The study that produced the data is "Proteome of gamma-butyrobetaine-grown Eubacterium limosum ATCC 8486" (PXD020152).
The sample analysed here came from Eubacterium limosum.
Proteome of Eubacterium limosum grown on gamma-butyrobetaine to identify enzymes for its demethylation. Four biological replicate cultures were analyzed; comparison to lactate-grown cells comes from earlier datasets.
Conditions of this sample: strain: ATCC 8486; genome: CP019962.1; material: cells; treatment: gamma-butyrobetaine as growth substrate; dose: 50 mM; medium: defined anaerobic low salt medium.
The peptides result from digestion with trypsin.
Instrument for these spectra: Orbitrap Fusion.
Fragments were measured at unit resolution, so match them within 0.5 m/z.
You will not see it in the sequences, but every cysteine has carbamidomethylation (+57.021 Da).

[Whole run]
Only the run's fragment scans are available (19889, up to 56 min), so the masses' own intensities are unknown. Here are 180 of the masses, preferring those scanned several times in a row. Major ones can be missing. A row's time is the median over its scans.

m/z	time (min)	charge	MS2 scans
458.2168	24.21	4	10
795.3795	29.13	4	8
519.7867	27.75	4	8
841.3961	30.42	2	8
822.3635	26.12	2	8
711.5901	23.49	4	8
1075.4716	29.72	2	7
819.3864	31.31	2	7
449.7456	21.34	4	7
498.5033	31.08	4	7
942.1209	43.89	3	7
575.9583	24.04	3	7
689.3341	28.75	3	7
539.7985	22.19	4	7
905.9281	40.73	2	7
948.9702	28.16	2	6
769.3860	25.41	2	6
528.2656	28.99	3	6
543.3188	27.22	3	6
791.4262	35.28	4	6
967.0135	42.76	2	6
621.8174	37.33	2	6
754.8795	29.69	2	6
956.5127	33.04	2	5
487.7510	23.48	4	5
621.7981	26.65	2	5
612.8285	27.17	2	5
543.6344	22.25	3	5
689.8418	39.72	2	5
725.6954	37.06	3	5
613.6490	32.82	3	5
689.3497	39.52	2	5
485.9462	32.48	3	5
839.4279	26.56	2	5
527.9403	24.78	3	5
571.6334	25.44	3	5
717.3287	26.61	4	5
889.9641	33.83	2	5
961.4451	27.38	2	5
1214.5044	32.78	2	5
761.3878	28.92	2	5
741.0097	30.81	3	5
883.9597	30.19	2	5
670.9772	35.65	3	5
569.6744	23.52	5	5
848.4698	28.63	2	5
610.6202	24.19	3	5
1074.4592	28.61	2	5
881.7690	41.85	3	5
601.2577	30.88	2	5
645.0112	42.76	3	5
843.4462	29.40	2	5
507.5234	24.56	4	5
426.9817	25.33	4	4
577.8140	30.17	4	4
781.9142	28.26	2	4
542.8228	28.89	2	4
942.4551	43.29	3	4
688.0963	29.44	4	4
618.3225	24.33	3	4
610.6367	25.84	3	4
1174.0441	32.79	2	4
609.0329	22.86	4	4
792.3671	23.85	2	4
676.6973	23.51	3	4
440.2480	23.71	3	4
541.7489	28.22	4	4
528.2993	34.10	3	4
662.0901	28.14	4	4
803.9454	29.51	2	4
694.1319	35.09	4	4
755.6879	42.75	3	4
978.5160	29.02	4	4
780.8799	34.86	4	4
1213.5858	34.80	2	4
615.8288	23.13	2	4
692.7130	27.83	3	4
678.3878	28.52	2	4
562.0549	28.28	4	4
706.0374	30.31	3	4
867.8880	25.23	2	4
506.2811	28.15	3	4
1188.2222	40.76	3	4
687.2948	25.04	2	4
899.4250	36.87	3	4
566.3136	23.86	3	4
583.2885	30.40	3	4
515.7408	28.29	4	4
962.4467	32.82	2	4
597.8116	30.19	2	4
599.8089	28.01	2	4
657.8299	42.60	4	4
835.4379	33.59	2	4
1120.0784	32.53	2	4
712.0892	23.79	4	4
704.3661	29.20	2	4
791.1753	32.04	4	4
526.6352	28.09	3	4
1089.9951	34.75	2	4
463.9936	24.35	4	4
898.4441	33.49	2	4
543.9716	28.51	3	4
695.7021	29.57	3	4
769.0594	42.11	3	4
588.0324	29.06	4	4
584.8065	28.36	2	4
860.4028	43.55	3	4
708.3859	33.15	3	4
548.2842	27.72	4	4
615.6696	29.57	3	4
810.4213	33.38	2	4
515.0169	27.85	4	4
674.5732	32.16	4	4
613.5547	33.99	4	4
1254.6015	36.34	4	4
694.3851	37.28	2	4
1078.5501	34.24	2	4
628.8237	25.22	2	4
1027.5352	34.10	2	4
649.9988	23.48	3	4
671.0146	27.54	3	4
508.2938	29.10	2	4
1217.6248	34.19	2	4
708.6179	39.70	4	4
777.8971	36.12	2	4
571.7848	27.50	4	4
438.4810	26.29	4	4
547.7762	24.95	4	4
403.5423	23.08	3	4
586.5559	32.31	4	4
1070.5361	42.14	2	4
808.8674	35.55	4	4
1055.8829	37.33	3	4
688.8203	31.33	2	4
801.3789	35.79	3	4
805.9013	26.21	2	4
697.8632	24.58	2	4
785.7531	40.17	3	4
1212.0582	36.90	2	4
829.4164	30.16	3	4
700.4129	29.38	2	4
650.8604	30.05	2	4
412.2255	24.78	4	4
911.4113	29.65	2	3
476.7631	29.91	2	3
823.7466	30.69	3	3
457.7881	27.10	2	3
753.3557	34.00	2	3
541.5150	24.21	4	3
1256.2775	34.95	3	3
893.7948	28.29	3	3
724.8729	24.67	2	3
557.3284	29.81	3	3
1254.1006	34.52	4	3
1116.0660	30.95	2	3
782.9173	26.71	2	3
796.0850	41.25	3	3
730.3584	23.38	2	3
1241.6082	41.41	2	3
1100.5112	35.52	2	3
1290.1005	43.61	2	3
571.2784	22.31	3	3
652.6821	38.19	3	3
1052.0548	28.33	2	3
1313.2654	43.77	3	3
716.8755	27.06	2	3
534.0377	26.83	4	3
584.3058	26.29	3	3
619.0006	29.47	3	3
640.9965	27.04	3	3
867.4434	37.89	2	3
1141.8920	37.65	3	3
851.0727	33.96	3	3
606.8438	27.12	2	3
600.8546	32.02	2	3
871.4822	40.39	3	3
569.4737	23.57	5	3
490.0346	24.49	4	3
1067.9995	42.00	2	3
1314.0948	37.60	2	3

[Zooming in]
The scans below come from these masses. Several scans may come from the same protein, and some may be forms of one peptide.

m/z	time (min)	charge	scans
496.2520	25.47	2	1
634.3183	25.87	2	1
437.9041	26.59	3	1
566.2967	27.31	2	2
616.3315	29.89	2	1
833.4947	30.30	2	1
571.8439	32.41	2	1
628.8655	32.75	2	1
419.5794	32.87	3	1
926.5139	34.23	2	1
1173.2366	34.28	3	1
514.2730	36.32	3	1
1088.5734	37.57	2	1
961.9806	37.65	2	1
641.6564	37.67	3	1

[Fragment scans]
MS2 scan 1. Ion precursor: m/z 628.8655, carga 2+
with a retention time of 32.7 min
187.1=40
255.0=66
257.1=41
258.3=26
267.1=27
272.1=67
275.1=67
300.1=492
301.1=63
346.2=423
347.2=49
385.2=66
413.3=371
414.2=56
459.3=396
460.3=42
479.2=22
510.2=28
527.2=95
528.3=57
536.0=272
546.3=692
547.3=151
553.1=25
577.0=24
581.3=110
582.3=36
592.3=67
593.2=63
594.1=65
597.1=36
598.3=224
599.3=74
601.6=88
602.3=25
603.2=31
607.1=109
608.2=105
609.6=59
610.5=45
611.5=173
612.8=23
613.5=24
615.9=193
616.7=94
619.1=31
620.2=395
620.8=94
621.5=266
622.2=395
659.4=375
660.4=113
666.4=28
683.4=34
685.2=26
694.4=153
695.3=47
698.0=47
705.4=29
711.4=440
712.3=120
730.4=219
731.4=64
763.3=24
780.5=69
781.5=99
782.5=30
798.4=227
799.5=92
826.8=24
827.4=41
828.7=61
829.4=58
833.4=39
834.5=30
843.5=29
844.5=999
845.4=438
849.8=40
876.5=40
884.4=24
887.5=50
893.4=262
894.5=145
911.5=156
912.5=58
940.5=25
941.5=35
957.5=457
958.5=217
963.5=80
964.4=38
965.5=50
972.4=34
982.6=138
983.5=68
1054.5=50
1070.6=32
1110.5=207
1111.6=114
Best candidate: DALINALSIAQK
ID confidence: 99%
Alternative assignments: none found
From: Beta sliding clamp (B2M23_03190, A0AAC9QRY0)
Annotated peaks:
y2	275.1
y3	346.2
y4	459.3
y5	546.3
y6	659.4
y7	730.4
y8	844.5
y9	957.5
y10	1070.6
y10++	536.0
b2	187.1
b3	300.1
b4	413.3
b5	527.2
b6	598.3
b7	711.4
b8	798.4
b9	911.5
b10	982.6
b11	1110.5
y2-H2O	257.1
y8-NH3	827.4
y9-NH3	940.5
b5-NH3	510.2
b6-NH3	581.3
b7-NH3	694.4
b8-H2O	780.5
b8-NH3	781.5
b9-H2O	893.4
b10-NH3	965.5
a3	272.1
a4	385.2
a7	683.4
precursor-H2O++	620.2
precursor-NH3++	620.8
b4 13C	414.2
y4 13C	460.3
y5 13C	547.3
b6-NH3 13C	582.3
b6 13C	599.3
y6 13C	660.4
b7-NH3 13C	695.3
b7 13C	712.3
y7 13C	731.4
b8-NH3 13C	782.5
b8 13C	799.5
y8 13C	845.4
b9 13C	912.5
y9 13C	958.5
b10 13C	983.5
b11 13C	1111.6

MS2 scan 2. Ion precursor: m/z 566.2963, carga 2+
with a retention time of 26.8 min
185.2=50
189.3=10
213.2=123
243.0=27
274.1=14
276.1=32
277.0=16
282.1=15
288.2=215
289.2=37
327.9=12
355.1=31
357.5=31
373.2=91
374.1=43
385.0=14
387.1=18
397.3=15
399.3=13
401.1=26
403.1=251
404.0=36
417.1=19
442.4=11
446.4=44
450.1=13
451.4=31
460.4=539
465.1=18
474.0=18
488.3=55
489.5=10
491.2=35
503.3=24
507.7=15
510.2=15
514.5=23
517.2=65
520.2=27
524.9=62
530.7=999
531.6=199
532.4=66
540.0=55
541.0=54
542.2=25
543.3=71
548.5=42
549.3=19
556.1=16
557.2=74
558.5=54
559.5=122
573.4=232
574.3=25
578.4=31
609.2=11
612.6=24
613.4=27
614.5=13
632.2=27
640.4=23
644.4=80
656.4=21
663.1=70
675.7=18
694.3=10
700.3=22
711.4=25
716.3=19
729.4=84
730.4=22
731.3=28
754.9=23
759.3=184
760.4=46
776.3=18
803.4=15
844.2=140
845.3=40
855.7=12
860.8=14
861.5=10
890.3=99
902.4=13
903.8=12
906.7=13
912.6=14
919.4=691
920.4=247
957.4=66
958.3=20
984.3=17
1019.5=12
Best candidate: VICDAGIDIR
ID confidence: 99%
Alternative assignments: none found
From: Amino acid-binding protein (B2M23_18580, A0A0U3FR85)
Annotated peaks:
y2	288.2
y3	403.1
y5	573.4
y6	644.4
y7	759.3
y8	919.4
y8++	460.4
b2	213.2
b3	373.2
b4	488.3
b5	559.5
b7	729.4
b8	844.2
b9	957.4
b3-H2O	355.1
b7-H2O	711.4
a2	185.2
y3 13C	404.0
b4 13C	489.5
y5 13C	574.3
b7 13C	730.4
y7 13C	760.4
b8 13C	845.3
y8 13C	920.4
b9 13C	958.3

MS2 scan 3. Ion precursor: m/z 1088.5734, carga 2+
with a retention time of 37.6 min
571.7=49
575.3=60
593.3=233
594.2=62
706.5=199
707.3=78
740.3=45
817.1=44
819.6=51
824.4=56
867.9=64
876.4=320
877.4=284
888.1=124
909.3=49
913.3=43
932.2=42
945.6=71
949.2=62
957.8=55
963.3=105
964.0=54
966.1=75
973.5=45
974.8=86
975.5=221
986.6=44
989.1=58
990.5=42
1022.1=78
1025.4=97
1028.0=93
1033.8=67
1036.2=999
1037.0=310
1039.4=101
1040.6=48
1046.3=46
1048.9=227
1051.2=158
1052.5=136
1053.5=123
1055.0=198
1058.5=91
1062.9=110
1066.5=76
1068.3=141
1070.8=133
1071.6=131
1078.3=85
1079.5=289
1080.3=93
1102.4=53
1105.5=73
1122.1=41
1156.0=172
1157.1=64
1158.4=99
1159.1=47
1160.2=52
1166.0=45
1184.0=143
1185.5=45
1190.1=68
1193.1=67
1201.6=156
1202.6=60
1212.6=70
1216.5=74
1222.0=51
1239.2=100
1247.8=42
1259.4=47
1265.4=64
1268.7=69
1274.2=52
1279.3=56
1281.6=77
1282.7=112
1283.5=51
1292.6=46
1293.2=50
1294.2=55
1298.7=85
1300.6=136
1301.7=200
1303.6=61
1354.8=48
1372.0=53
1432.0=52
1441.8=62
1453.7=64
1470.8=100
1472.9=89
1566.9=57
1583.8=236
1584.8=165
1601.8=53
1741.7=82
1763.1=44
Best candidate: DVSITLEDSQIVGLLGTSGSGK
ID confidence: 90%
Alternative assignments: none found
From: ABC transporter ATP-binding protein (B2M23_01775, A0AAC9QRE3)
Annotated peaks:
y7	593.3
y8	706.5
y10	876.4
y11	975.5
y14	1303.6
b11	1201.6
b12	1300.6
b14	1470.8
b15	1583.8
y7-H2O	575.3
b7-H2O	740.3
b12-H2O	1282.7
b14-NH3	1453.7
b15-NH3	1566.9
precursor-H2O++	1079.5
y7 13C	594.2
y8 13C	707.3
b11 13C	1202.6
b15 13C	1584.8

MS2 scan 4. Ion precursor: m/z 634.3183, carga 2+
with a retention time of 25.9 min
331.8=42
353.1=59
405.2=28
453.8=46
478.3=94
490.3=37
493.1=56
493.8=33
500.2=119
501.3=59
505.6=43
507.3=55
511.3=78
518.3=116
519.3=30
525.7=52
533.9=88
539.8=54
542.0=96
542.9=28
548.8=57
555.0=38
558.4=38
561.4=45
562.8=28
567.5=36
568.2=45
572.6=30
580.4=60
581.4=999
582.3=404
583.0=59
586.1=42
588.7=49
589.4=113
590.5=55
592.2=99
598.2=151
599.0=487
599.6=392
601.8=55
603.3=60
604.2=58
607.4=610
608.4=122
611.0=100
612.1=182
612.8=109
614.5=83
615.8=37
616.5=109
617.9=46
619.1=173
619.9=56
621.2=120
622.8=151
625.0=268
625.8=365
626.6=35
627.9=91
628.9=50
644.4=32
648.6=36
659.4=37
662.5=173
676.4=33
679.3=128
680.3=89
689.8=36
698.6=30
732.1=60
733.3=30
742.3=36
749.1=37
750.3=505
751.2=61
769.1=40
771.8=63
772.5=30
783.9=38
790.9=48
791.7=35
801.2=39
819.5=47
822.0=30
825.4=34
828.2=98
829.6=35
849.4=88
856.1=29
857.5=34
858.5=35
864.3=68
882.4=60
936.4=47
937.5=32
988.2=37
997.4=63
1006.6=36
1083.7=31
Best candidate: IAFSVASNTDSR
ID confidence: 99%
Alternative assignments: none found
From: DNA translocase FtsK (B2M23_17110, A0AAC9QYH4)
Annotated peaks:
y4	478.3
y5	592.2
y6	679.3
y7	750.3
y8	849.4
y9	936.4
b5	518.3
b6	589.4
b7	676.4
b10	1006.6
b5-H2O	500.2
a5	490.3
precursor-H2O++	625.8
b5 13C	519.3
b6 13C	590.5
y7 13C	751.2
y9 13C	937.5

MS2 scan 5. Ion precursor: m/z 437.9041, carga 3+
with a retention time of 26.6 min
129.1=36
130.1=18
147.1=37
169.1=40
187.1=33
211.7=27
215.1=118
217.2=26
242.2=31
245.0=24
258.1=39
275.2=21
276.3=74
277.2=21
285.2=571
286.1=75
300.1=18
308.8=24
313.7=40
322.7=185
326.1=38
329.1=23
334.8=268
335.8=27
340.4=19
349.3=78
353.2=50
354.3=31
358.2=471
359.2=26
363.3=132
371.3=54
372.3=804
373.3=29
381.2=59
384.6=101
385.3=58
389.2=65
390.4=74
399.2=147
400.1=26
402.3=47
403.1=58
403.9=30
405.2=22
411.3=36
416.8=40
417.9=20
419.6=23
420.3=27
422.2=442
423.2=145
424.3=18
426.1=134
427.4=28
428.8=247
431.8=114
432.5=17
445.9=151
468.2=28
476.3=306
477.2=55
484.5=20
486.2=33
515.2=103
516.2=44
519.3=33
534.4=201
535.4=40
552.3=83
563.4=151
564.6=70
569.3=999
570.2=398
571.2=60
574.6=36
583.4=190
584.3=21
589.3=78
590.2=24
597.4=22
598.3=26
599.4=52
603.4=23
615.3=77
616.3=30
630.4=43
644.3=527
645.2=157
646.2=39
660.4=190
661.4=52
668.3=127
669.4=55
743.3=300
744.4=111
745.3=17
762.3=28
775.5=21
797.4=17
Best candidate: KLSGEEVFFQK
ID confidence: 99%
Alternative assignments: none found
From: Beta sliding clamp (B2M23_03190, A0AAC9QRY0)
Annotated peaks:
y1	147.1
y3	422.2
y4	569.3
y4++	285.2
y5	668.3
y5++	334.8
y6	797.4
y6++	399.2
b2	242.2
b3	329.1
b5	515.2
b6	644.3
b6++	322.7
b7	743.3
b7++	372.3
b8++	445.9
y4-NH3	552.3
b7-H2O++	363.3
a4	358.2
b10++ or y10-H2O++	583.4
y3 13C	423.2
b5 13C	516.2
y4 13C	570.2
b6 13C	645.2
y5 13C	669.4
b7 13C	744.4

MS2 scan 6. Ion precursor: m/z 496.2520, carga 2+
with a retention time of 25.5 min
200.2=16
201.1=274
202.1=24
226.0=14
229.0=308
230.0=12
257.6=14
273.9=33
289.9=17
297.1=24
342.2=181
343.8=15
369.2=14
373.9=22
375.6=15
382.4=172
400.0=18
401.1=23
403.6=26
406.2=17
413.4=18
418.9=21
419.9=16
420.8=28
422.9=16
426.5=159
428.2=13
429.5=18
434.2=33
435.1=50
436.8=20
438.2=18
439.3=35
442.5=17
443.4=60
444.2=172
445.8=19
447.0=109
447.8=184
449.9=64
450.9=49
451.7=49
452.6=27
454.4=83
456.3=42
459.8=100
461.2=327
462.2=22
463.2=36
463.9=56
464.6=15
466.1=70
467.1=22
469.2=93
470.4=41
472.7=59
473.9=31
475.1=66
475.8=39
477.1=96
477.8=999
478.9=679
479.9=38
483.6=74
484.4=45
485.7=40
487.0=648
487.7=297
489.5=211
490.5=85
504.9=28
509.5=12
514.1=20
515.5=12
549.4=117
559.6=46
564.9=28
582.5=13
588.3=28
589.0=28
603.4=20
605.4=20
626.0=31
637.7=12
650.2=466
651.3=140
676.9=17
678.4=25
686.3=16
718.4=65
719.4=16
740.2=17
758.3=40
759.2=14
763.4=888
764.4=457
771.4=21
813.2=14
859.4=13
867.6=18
Best candidate: DIITDAESK
ID confidence: 30%
Alternative assignments: none found
From: TetR/AcrR family transcriptional regulator (PTZ04_02995, A0ABT5UMH5), if the peptide is right
Annotated peaks:
y4	434.2
y5	549.4
y6	650.2
y7	763.4
y7++	382.4
b2	229.0
b3	342.2
b4	443.4
b7	758.3
a2	201.1
precursor-H2O++	487.0
y6 13C	651.3
b7 13C	759.2
y7 13C	764.4

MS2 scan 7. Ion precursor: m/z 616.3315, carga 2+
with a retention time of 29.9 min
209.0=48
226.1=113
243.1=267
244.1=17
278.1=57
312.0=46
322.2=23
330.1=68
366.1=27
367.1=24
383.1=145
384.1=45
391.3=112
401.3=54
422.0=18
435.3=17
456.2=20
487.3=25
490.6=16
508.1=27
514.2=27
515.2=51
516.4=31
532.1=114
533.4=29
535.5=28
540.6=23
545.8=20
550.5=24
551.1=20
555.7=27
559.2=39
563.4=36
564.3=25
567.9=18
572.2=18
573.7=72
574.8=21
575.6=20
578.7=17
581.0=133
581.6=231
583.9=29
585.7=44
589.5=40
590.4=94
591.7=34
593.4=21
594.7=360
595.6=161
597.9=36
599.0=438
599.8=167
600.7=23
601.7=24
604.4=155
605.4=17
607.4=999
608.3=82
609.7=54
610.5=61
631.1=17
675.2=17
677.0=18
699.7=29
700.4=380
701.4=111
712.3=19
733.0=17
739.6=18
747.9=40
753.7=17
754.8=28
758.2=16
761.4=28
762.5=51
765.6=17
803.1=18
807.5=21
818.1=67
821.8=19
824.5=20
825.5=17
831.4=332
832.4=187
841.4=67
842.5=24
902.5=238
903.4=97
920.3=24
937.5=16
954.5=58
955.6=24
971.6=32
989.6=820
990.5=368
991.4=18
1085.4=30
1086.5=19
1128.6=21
Best candidate: NQSAMPLVIMK
ID confidence: 99%
Alternative assignments: none found
From: Amino acid-binding protein (B2M23_18580, A0A0U3FR85)
Annotated peaks:
y2	278.1
y3	391.3
y6	700.4
y7	831.4
y8	902.5
y9	989.6
b2	243.1
b3	330.1
b4	401.3
b5	532.1
b8	841.4
b9	954.5
b10	1085.4
y9-H2O	971.6
b2-NH3	226.1
b3-H2O	312.0
b4-H2O	383.1
b5-H2O	514.2
b5-NH3	515.2
precursor-H2O++	607.4
y6 13C	701.4
y7 13C	832.4
b8 13C	842.5
y8 13C	903.4
b9 13C	955.6
y9 13C	990.5
b10 13C	1086.5

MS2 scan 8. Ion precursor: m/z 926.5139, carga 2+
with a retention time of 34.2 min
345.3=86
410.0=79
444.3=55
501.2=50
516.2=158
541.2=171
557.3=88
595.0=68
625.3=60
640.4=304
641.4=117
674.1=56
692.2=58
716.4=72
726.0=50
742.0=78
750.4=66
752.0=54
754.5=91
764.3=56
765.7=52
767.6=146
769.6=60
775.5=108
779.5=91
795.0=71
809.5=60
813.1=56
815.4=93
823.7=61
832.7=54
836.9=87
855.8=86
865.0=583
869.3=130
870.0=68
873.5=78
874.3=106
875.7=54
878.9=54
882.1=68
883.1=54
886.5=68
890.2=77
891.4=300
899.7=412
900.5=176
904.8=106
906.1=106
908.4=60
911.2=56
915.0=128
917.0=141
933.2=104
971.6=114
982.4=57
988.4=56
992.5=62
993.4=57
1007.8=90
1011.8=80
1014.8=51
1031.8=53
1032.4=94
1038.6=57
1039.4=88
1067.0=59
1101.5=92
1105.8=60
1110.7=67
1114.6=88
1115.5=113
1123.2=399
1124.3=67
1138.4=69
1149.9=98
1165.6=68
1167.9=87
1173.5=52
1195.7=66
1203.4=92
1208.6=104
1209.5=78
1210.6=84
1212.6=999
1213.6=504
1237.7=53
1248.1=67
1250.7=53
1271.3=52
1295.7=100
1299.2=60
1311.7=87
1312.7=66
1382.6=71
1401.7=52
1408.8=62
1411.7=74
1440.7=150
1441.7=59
Best candidate: AAVGIEVPNEESVIVGLR
ID confidence: 99%
Alternative assignments: none found
From: DNA translocase FtsK (B2M23_17110, A0AAC9QYH4)
Annotated peaks:
y3	345.3
y4	444.3
y5	557.3
y9++	501.2
y10	1115.5
y11	1212.6
y12	1311.7
y13	1440.7
y17++	891.4
b6	541.2
b7	640.4
b13	1295.7
b7 13C	641.4
y11 13C	1213.6
y12 13C	1312.7
y13 13C	1441.7

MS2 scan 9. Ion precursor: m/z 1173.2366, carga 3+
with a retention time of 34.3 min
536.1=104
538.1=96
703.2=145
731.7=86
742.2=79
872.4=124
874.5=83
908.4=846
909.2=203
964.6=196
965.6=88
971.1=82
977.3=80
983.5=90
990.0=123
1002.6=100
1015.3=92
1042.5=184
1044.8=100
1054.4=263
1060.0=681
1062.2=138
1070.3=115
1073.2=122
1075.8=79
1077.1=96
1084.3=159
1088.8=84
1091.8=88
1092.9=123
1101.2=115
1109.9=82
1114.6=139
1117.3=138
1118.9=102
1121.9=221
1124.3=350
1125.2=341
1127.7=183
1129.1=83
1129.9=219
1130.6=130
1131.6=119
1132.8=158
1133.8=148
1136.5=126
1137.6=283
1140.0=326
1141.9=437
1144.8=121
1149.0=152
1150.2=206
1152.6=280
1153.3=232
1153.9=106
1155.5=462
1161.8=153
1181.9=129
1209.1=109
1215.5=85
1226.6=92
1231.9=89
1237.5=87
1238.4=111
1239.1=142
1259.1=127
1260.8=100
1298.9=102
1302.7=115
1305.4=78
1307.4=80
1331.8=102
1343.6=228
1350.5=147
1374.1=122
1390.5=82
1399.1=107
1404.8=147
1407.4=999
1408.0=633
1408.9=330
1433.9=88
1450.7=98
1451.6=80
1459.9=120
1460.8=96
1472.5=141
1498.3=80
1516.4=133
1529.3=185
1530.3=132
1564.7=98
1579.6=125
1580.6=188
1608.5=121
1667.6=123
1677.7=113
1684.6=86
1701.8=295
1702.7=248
Best candidate: ELDESEPLEDSNETLPEEQQESLFILPEKK selected as M+2
ID confidence: 45%
Alternative assignments: ELDESEPLEDSNETLPEEQQESLFLLPEKK selected as M+2 [45%]
From: DNA translocase FtsK (B2M23_17110, A0AAC9QYH4)
Annotated peaks for the leading candidate:
y7	874.5
y11	1331.8
y12	1459.9
y15++	908.4
y17++	1015.3
y19++	1136.5
y24++	1407.4
b6	703.2
b9	1042.5
b15	1701.8
b11-H2O	1226.6
b17++ or y16++	964.6
y12 13C	1460.8
b15 13C	1702.7

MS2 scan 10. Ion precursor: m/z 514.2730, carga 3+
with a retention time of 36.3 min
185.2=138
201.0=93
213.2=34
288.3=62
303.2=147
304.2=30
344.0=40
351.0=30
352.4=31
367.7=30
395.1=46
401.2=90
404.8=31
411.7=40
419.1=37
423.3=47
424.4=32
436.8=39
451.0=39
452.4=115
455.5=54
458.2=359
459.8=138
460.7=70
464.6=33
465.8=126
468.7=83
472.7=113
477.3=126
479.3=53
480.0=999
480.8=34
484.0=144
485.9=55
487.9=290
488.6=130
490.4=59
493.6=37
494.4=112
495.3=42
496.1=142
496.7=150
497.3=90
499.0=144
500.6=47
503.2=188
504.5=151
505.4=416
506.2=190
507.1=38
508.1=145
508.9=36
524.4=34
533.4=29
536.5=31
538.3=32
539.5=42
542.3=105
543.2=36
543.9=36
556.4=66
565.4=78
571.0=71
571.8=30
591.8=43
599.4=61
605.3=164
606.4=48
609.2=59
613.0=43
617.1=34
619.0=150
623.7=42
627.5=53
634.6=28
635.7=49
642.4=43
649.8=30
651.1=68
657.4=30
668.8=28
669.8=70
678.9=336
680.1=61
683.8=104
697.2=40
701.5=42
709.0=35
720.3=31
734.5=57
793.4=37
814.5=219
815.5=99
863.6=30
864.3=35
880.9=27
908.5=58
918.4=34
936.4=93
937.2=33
Best candidate: AISVFDSSEFGILR
ID confidence: 99%
Alternative assignments: none found
From: Amino acid-binding protein (B2M23_18580, A0A0U3FR85)
Annotated peaks:
y3	401.2
y4	458.2
y5	605.3
y5++	303.2
y8	908.5
y12++	678.9
b2	185.2
b7	720.3
b9	936.4
b9++	468.7
b10++	542.3
b13++	683.8
y9-H2O++	503.2
b9-H2O++	459.8
y5 13C	606.4
b9 13C	937.2

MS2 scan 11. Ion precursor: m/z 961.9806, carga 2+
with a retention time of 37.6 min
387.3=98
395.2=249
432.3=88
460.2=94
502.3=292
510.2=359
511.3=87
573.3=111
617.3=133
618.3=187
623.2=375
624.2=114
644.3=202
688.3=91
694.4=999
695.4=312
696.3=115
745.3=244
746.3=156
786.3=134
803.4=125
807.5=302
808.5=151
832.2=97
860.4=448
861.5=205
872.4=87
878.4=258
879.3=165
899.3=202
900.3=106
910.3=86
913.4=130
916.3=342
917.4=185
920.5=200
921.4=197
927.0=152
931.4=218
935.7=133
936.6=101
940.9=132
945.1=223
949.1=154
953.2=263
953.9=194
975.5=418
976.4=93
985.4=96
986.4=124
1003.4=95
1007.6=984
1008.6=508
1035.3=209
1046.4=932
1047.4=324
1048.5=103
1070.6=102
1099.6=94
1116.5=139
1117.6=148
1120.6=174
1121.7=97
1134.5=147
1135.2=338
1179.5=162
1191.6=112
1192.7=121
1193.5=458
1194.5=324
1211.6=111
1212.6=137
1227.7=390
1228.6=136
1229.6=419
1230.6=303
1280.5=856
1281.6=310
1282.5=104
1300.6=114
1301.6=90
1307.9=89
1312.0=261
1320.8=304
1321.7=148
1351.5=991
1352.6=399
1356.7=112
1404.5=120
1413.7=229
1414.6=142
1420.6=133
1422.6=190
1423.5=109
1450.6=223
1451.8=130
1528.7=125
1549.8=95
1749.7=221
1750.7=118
Best candidate: MEIENDAISLIALDGYR
ID confidence: 99%
Alternative assignments: none found
From: Beta sliding clamp (B2M23_03190, A0AAC9QRY0)
Annotated peaks:
y3	395.2
y4	510.2
y5	623.2
y6	694.4
y7	807.5
y8	920.5
y9	1007.6
y10	1120.6
y11	1191.6
y14	1549.8
y15++	832.2
b5	617.3
b7	803.4
b8	916.3
b9	1003.4
b10	1116.5
b11	1229.6
b12	1300.6
b13	1413.7
b14	1528.7
b7-NH3	786.3
b8-NH3	899.3
b9-H2O	985.4
b9-NH3	986.4
b10-NH3	1099.6
b11-H2O	1211.6
b11-NH3	1212.6
precursor-H2O++	953.2
y4 13C	511.3
y5 13C	624.2
y6 13C	695.4
y7 13C	808.5
b8-NH3 13C	900.3
b8 13C	917.4
y9 13C	1008.6
y10 13C	1121.7
b11 13C	1230.6
b12 13C	1301.6
b13 13C	1414.6

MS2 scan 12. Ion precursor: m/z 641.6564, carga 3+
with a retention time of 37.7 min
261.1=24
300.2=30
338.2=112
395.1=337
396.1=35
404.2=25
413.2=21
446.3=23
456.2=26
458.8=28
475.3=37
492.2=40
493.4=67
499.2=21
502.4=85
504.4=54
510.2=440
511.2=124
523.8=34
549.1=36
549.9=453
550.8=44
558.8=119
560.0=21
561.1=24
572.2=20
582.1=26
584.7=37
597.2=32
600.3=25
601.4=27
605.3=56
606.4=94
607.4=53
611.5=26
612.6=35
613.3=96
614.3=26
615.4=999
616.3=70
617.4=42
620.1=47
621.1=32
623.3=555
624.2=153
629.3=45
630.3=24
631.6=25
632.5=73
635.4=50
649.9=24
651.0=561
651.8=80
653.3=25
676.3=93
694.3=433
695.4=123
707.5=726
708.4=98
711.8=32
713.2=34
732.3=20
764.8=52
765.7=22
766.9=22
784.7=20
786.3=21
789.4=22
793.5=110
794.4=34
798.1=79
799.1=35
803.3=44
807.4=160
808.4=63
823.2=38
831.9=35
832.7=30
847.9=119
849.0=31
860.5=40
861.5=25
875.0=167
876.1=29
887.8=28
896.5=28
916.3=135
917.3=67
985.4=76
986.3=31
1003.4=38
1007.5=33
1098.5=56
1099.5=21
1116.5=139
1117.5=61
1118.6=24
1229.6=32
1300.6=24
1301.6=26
Same neutral mass as scan 11, at another charge and at about the same time. The peaks in common include that scan's b12, y3, y4, y5, y6, y7, y9 and y15++.
Best candidate: MEIENDAISLIALDGYR
ID confidence: 99%
Alternative assignments: none found
From: Beta sliding clamp (B2M23_03190, A0AAC9QRY0)
Annotated peaks:
y2	338.2
y3	395.1
y4	510.2
y5	623.3
y6	694.3
y7	807.4
y9	1007.5
y15++	831.9
y16++	896.5
b2	261.1
b6	732.3
b7	803.3
b8	916.3
b9	1003.4
b9++	502.4
b10	1116.5
b10++	558.8
b11	1229.6
b11++	615.4
b12	1300.6
b12++	651.0
b13++	707.5
b15++	793.5
b16++	875.0
y4-H2O	492.2
y5-H2O	605.3
y6-H2O	676.3
y7-H2O	789.4
b10-H2O++	549.9
b11-H2O++	606.4
y3 13C	396.1
y4 13C	511.2
y5 13C	624.2
y6 13C	695.4
y7 13C	808.4
b8 13C	917.3
b10 13C	1117.5

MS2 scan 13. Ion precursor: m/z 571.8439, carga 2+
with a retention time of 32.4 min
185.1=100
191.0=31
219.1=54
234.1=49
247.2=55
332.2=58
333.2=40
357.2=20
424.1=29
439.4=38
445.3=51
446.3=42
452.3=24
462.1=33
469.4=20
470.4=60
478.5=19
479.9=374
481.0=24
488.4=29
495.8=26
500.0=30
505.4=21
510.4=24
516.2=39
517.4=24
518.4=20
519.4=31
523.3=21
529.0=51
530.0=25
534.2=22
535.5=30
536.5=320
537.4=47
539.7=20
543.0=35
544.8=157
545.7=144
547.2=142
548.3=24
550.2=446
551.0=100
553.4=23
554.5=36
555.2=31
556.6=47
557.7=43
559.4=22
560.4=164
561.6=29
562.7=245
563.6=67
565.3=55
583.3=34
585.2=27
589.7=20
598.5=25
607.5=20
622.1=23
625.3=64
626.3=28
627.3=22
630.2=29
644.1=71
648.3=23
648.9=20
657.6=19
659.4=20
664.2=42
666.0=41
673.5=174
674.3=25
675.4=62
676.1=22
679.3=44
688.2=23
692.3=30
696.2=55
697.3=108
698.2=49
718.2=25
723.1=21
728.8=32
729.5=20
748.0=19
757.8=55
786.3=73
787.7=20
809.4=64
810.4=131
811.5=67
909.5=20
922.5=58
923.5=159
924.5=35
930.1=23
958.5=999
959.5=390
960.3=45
Best candidate: AIN[Deamidated]GLINLVSK
ID confidence: 98%
Alternative assignments: none found
From: Lipid II isoglutaminyl synthase (glutamine-hydrolyzing) subunit MurT (murT, A0AAC9W4L2)
Annotated peaks:
y2	234.1
y5	560.4
y6	673.5
y9	958.5
y9++	479.9
y10++	536.5
b2	185.1
b4	357.2
b6	583.3
b7	697.3
b8	810.4
b9	909.5
b5-H2O	452.3
b6-H2O	565.3
b7-H2O	679.3
precursor-H2O++	562.7
y5 13C	561.6
y6 13C	674.3
b7 13C	698.2
b8 13C	811.5
y9 13C	959.5

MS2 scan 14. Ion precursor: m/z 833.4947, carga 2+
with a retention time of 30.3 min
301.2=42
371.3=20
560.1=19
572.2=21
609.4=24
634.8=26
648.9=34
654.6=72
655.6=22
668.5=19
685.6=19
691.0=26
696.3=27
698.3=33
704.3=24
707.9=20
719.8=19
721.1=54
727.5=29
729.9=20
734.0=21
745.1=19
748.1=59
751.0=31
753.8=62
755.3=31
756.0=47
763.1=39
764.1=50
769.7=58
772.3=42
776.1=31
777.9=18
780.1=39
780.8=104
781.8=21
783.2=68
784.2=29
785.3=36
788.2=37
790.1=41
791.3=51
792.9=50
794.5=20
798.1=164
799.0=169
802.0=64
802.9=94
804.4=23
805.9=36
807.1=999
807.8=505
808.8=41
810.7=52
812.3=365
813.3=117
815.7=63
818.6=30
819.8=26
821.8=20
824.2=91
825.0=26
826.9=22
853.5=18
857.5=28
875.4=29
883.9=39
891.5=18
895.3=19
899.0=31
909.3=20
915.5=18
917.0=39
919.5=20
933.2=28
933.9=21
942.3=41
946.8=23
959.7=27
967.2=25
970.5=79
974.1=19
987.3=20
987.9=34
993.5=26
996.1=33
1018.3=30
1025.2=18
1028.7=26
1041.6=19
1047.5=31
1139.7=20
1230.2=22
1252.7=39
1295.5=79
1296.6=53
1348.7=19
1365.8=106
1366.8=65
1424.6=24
Best candidate: LKEPIDGSISVIIPGK
ID confidence: 90%
Alternative assignments: none found
From: Beta sliding clamp (B2M23_03190, A0AAC9QRY0)
Annotated peaks:
y3	301.2
y10	970.5
b3	371.3
b12	1252.7
b13	1365.8
y6-NH3	609.4
precursor-H2O++	824.2
b13 13C	1366.8

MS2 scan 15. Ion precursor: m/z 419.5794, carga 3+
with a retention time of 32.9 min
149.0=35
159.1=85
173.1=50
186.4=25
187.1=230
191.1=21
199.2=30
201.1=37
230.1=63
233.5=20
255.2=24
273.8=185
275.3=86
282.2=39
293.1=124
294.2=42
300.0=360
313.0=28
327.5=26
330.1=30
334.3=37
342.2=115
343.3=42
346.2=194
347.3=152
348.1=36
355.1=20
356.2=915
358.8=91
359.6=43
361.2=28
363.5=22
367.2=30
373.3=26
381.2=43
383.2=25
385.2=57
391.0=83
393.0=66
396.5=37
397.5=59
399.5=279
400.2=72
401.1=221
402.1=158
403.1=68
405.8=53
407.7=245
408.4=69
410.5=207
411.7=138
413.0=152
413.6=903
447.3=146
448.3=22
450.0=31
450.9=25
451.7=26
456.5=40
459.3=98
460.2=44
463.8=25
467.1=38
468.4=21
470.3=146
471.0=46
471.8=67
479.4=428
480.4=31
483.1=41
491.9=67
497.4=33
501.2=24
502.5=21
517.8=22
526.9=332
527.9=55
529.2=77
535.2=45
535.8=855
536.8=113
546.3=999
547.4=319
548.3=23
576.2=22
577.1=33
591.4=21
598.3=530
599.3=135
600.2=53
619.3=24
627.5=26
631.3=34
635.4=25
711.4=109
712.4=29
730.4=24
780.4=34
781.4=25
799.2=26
Same neutral mass as scan 1, in a different charge state and at about the same time. The peaks in common include scan 1's b6, b7, y2, y3, y4, y5, y7 and y10++.
Best candidate: DALINALSIAQK
ID confidence: 99%
Alternative assignments: none found
From: Beta sliding clamp (B2M23_03190, A0AAC9QRY0)
Annotated peaks:
y2	275.3
y3	346.2
y4	459.3
y5	546.3
y5++	273.8
y7	730.4
y9++	479.4
y10++	535.8
b2	187.1
b6	598.3
b7	711.4
b7++	356.2
b8++	399.5
y9-H2O++	470.3
b9-H2O++	447.3
a2	159.1
b6++ or b3	300.0
precursor-H2O+++	413.6
y5 13C	547.4
b6 13C	599.3
b7 13C	712.4

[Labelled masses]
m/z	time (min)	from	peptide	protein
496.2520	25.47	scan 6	DIITDAESK (only a guess)	TetR/AcrR family transcriptional regulator (A0ABT5UMH5), if the peptide is right
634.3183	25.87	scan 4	IAFSVASNTDSR	DNA translocase FtsK (A0AAC9QYH4)
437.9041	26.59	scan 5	KLSGEEVFFQK	Beta sliding clamp (A0AAC9QRY0)
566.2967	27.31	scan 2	VICDAGIDIR	Amino acid-binding protein (A0A0U3FR85)
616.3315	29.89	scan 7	NQSAMPLVIMK	Amino acid-binding protein (A0A0U3FR85)
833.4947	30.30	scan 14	LKEPIDGSISVIIPGK	Beta sliding clamp (A0AAC9QRY0)
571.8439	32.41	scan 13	AIN[Deamidated]GLINLVSK	murT
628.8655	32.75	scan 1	DALINALSIAQK	Beta sliding clamp (A0AAC9QRY0)
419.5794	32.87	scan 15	DALINALSIAQK	Beta sliding clamp (A0AAC9QRY0)
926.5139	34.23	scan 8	AAVGIEVPNEESVIVGLR	DNA translocase FtsK (A0AAC9QYH4)
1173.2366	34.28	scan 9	ELDESEPLEDSNETLPEEQQESLFILPEKK selected as M+2 (I or L uncertain)	DNA translocase FtsK (A0AAC9QYH4)
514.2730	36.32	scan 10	AISVFDSSEFGILR	Amino acid-binding protein (A0A0U3FR85)
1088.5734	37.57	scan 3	DVSITLEDSQIVGLLGTSGSGK	ABC transporter ATP-binding protein (A0AAC9QRE3)
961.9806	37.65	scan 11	MEIENDAISLIALDGYR	Beta sliding clamp (A0AAC9QRY0)
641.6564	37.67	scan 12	MEIENDAISLIALDGYR	Beta sliding clamp (A0AAC9QRY0)

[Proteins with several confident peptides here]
- Scans 1, 5, 11, 12, 14 and 15: 4 peptides of Beta sliding clamp (B2M23_03190, A0AAC9QRY0). These scans cover residues 8-19, 80-90, 159-175 and 183-198 of its 371 residues.
- Scans 2, 7 and 10: 3 peptides of Amino acid-binding protein (B2M23_18580, A0A0U3FR85). These scans cover residues 23-46 and 107-117 of its 145 residues.
- Scans 4, 8 and 9: 3 peptides of DNA translocase FtsK (B2M23_17110, A0AAC9QYH4). These scans cover residues 239-268, 392-409 and 613-624 of its 768 residues.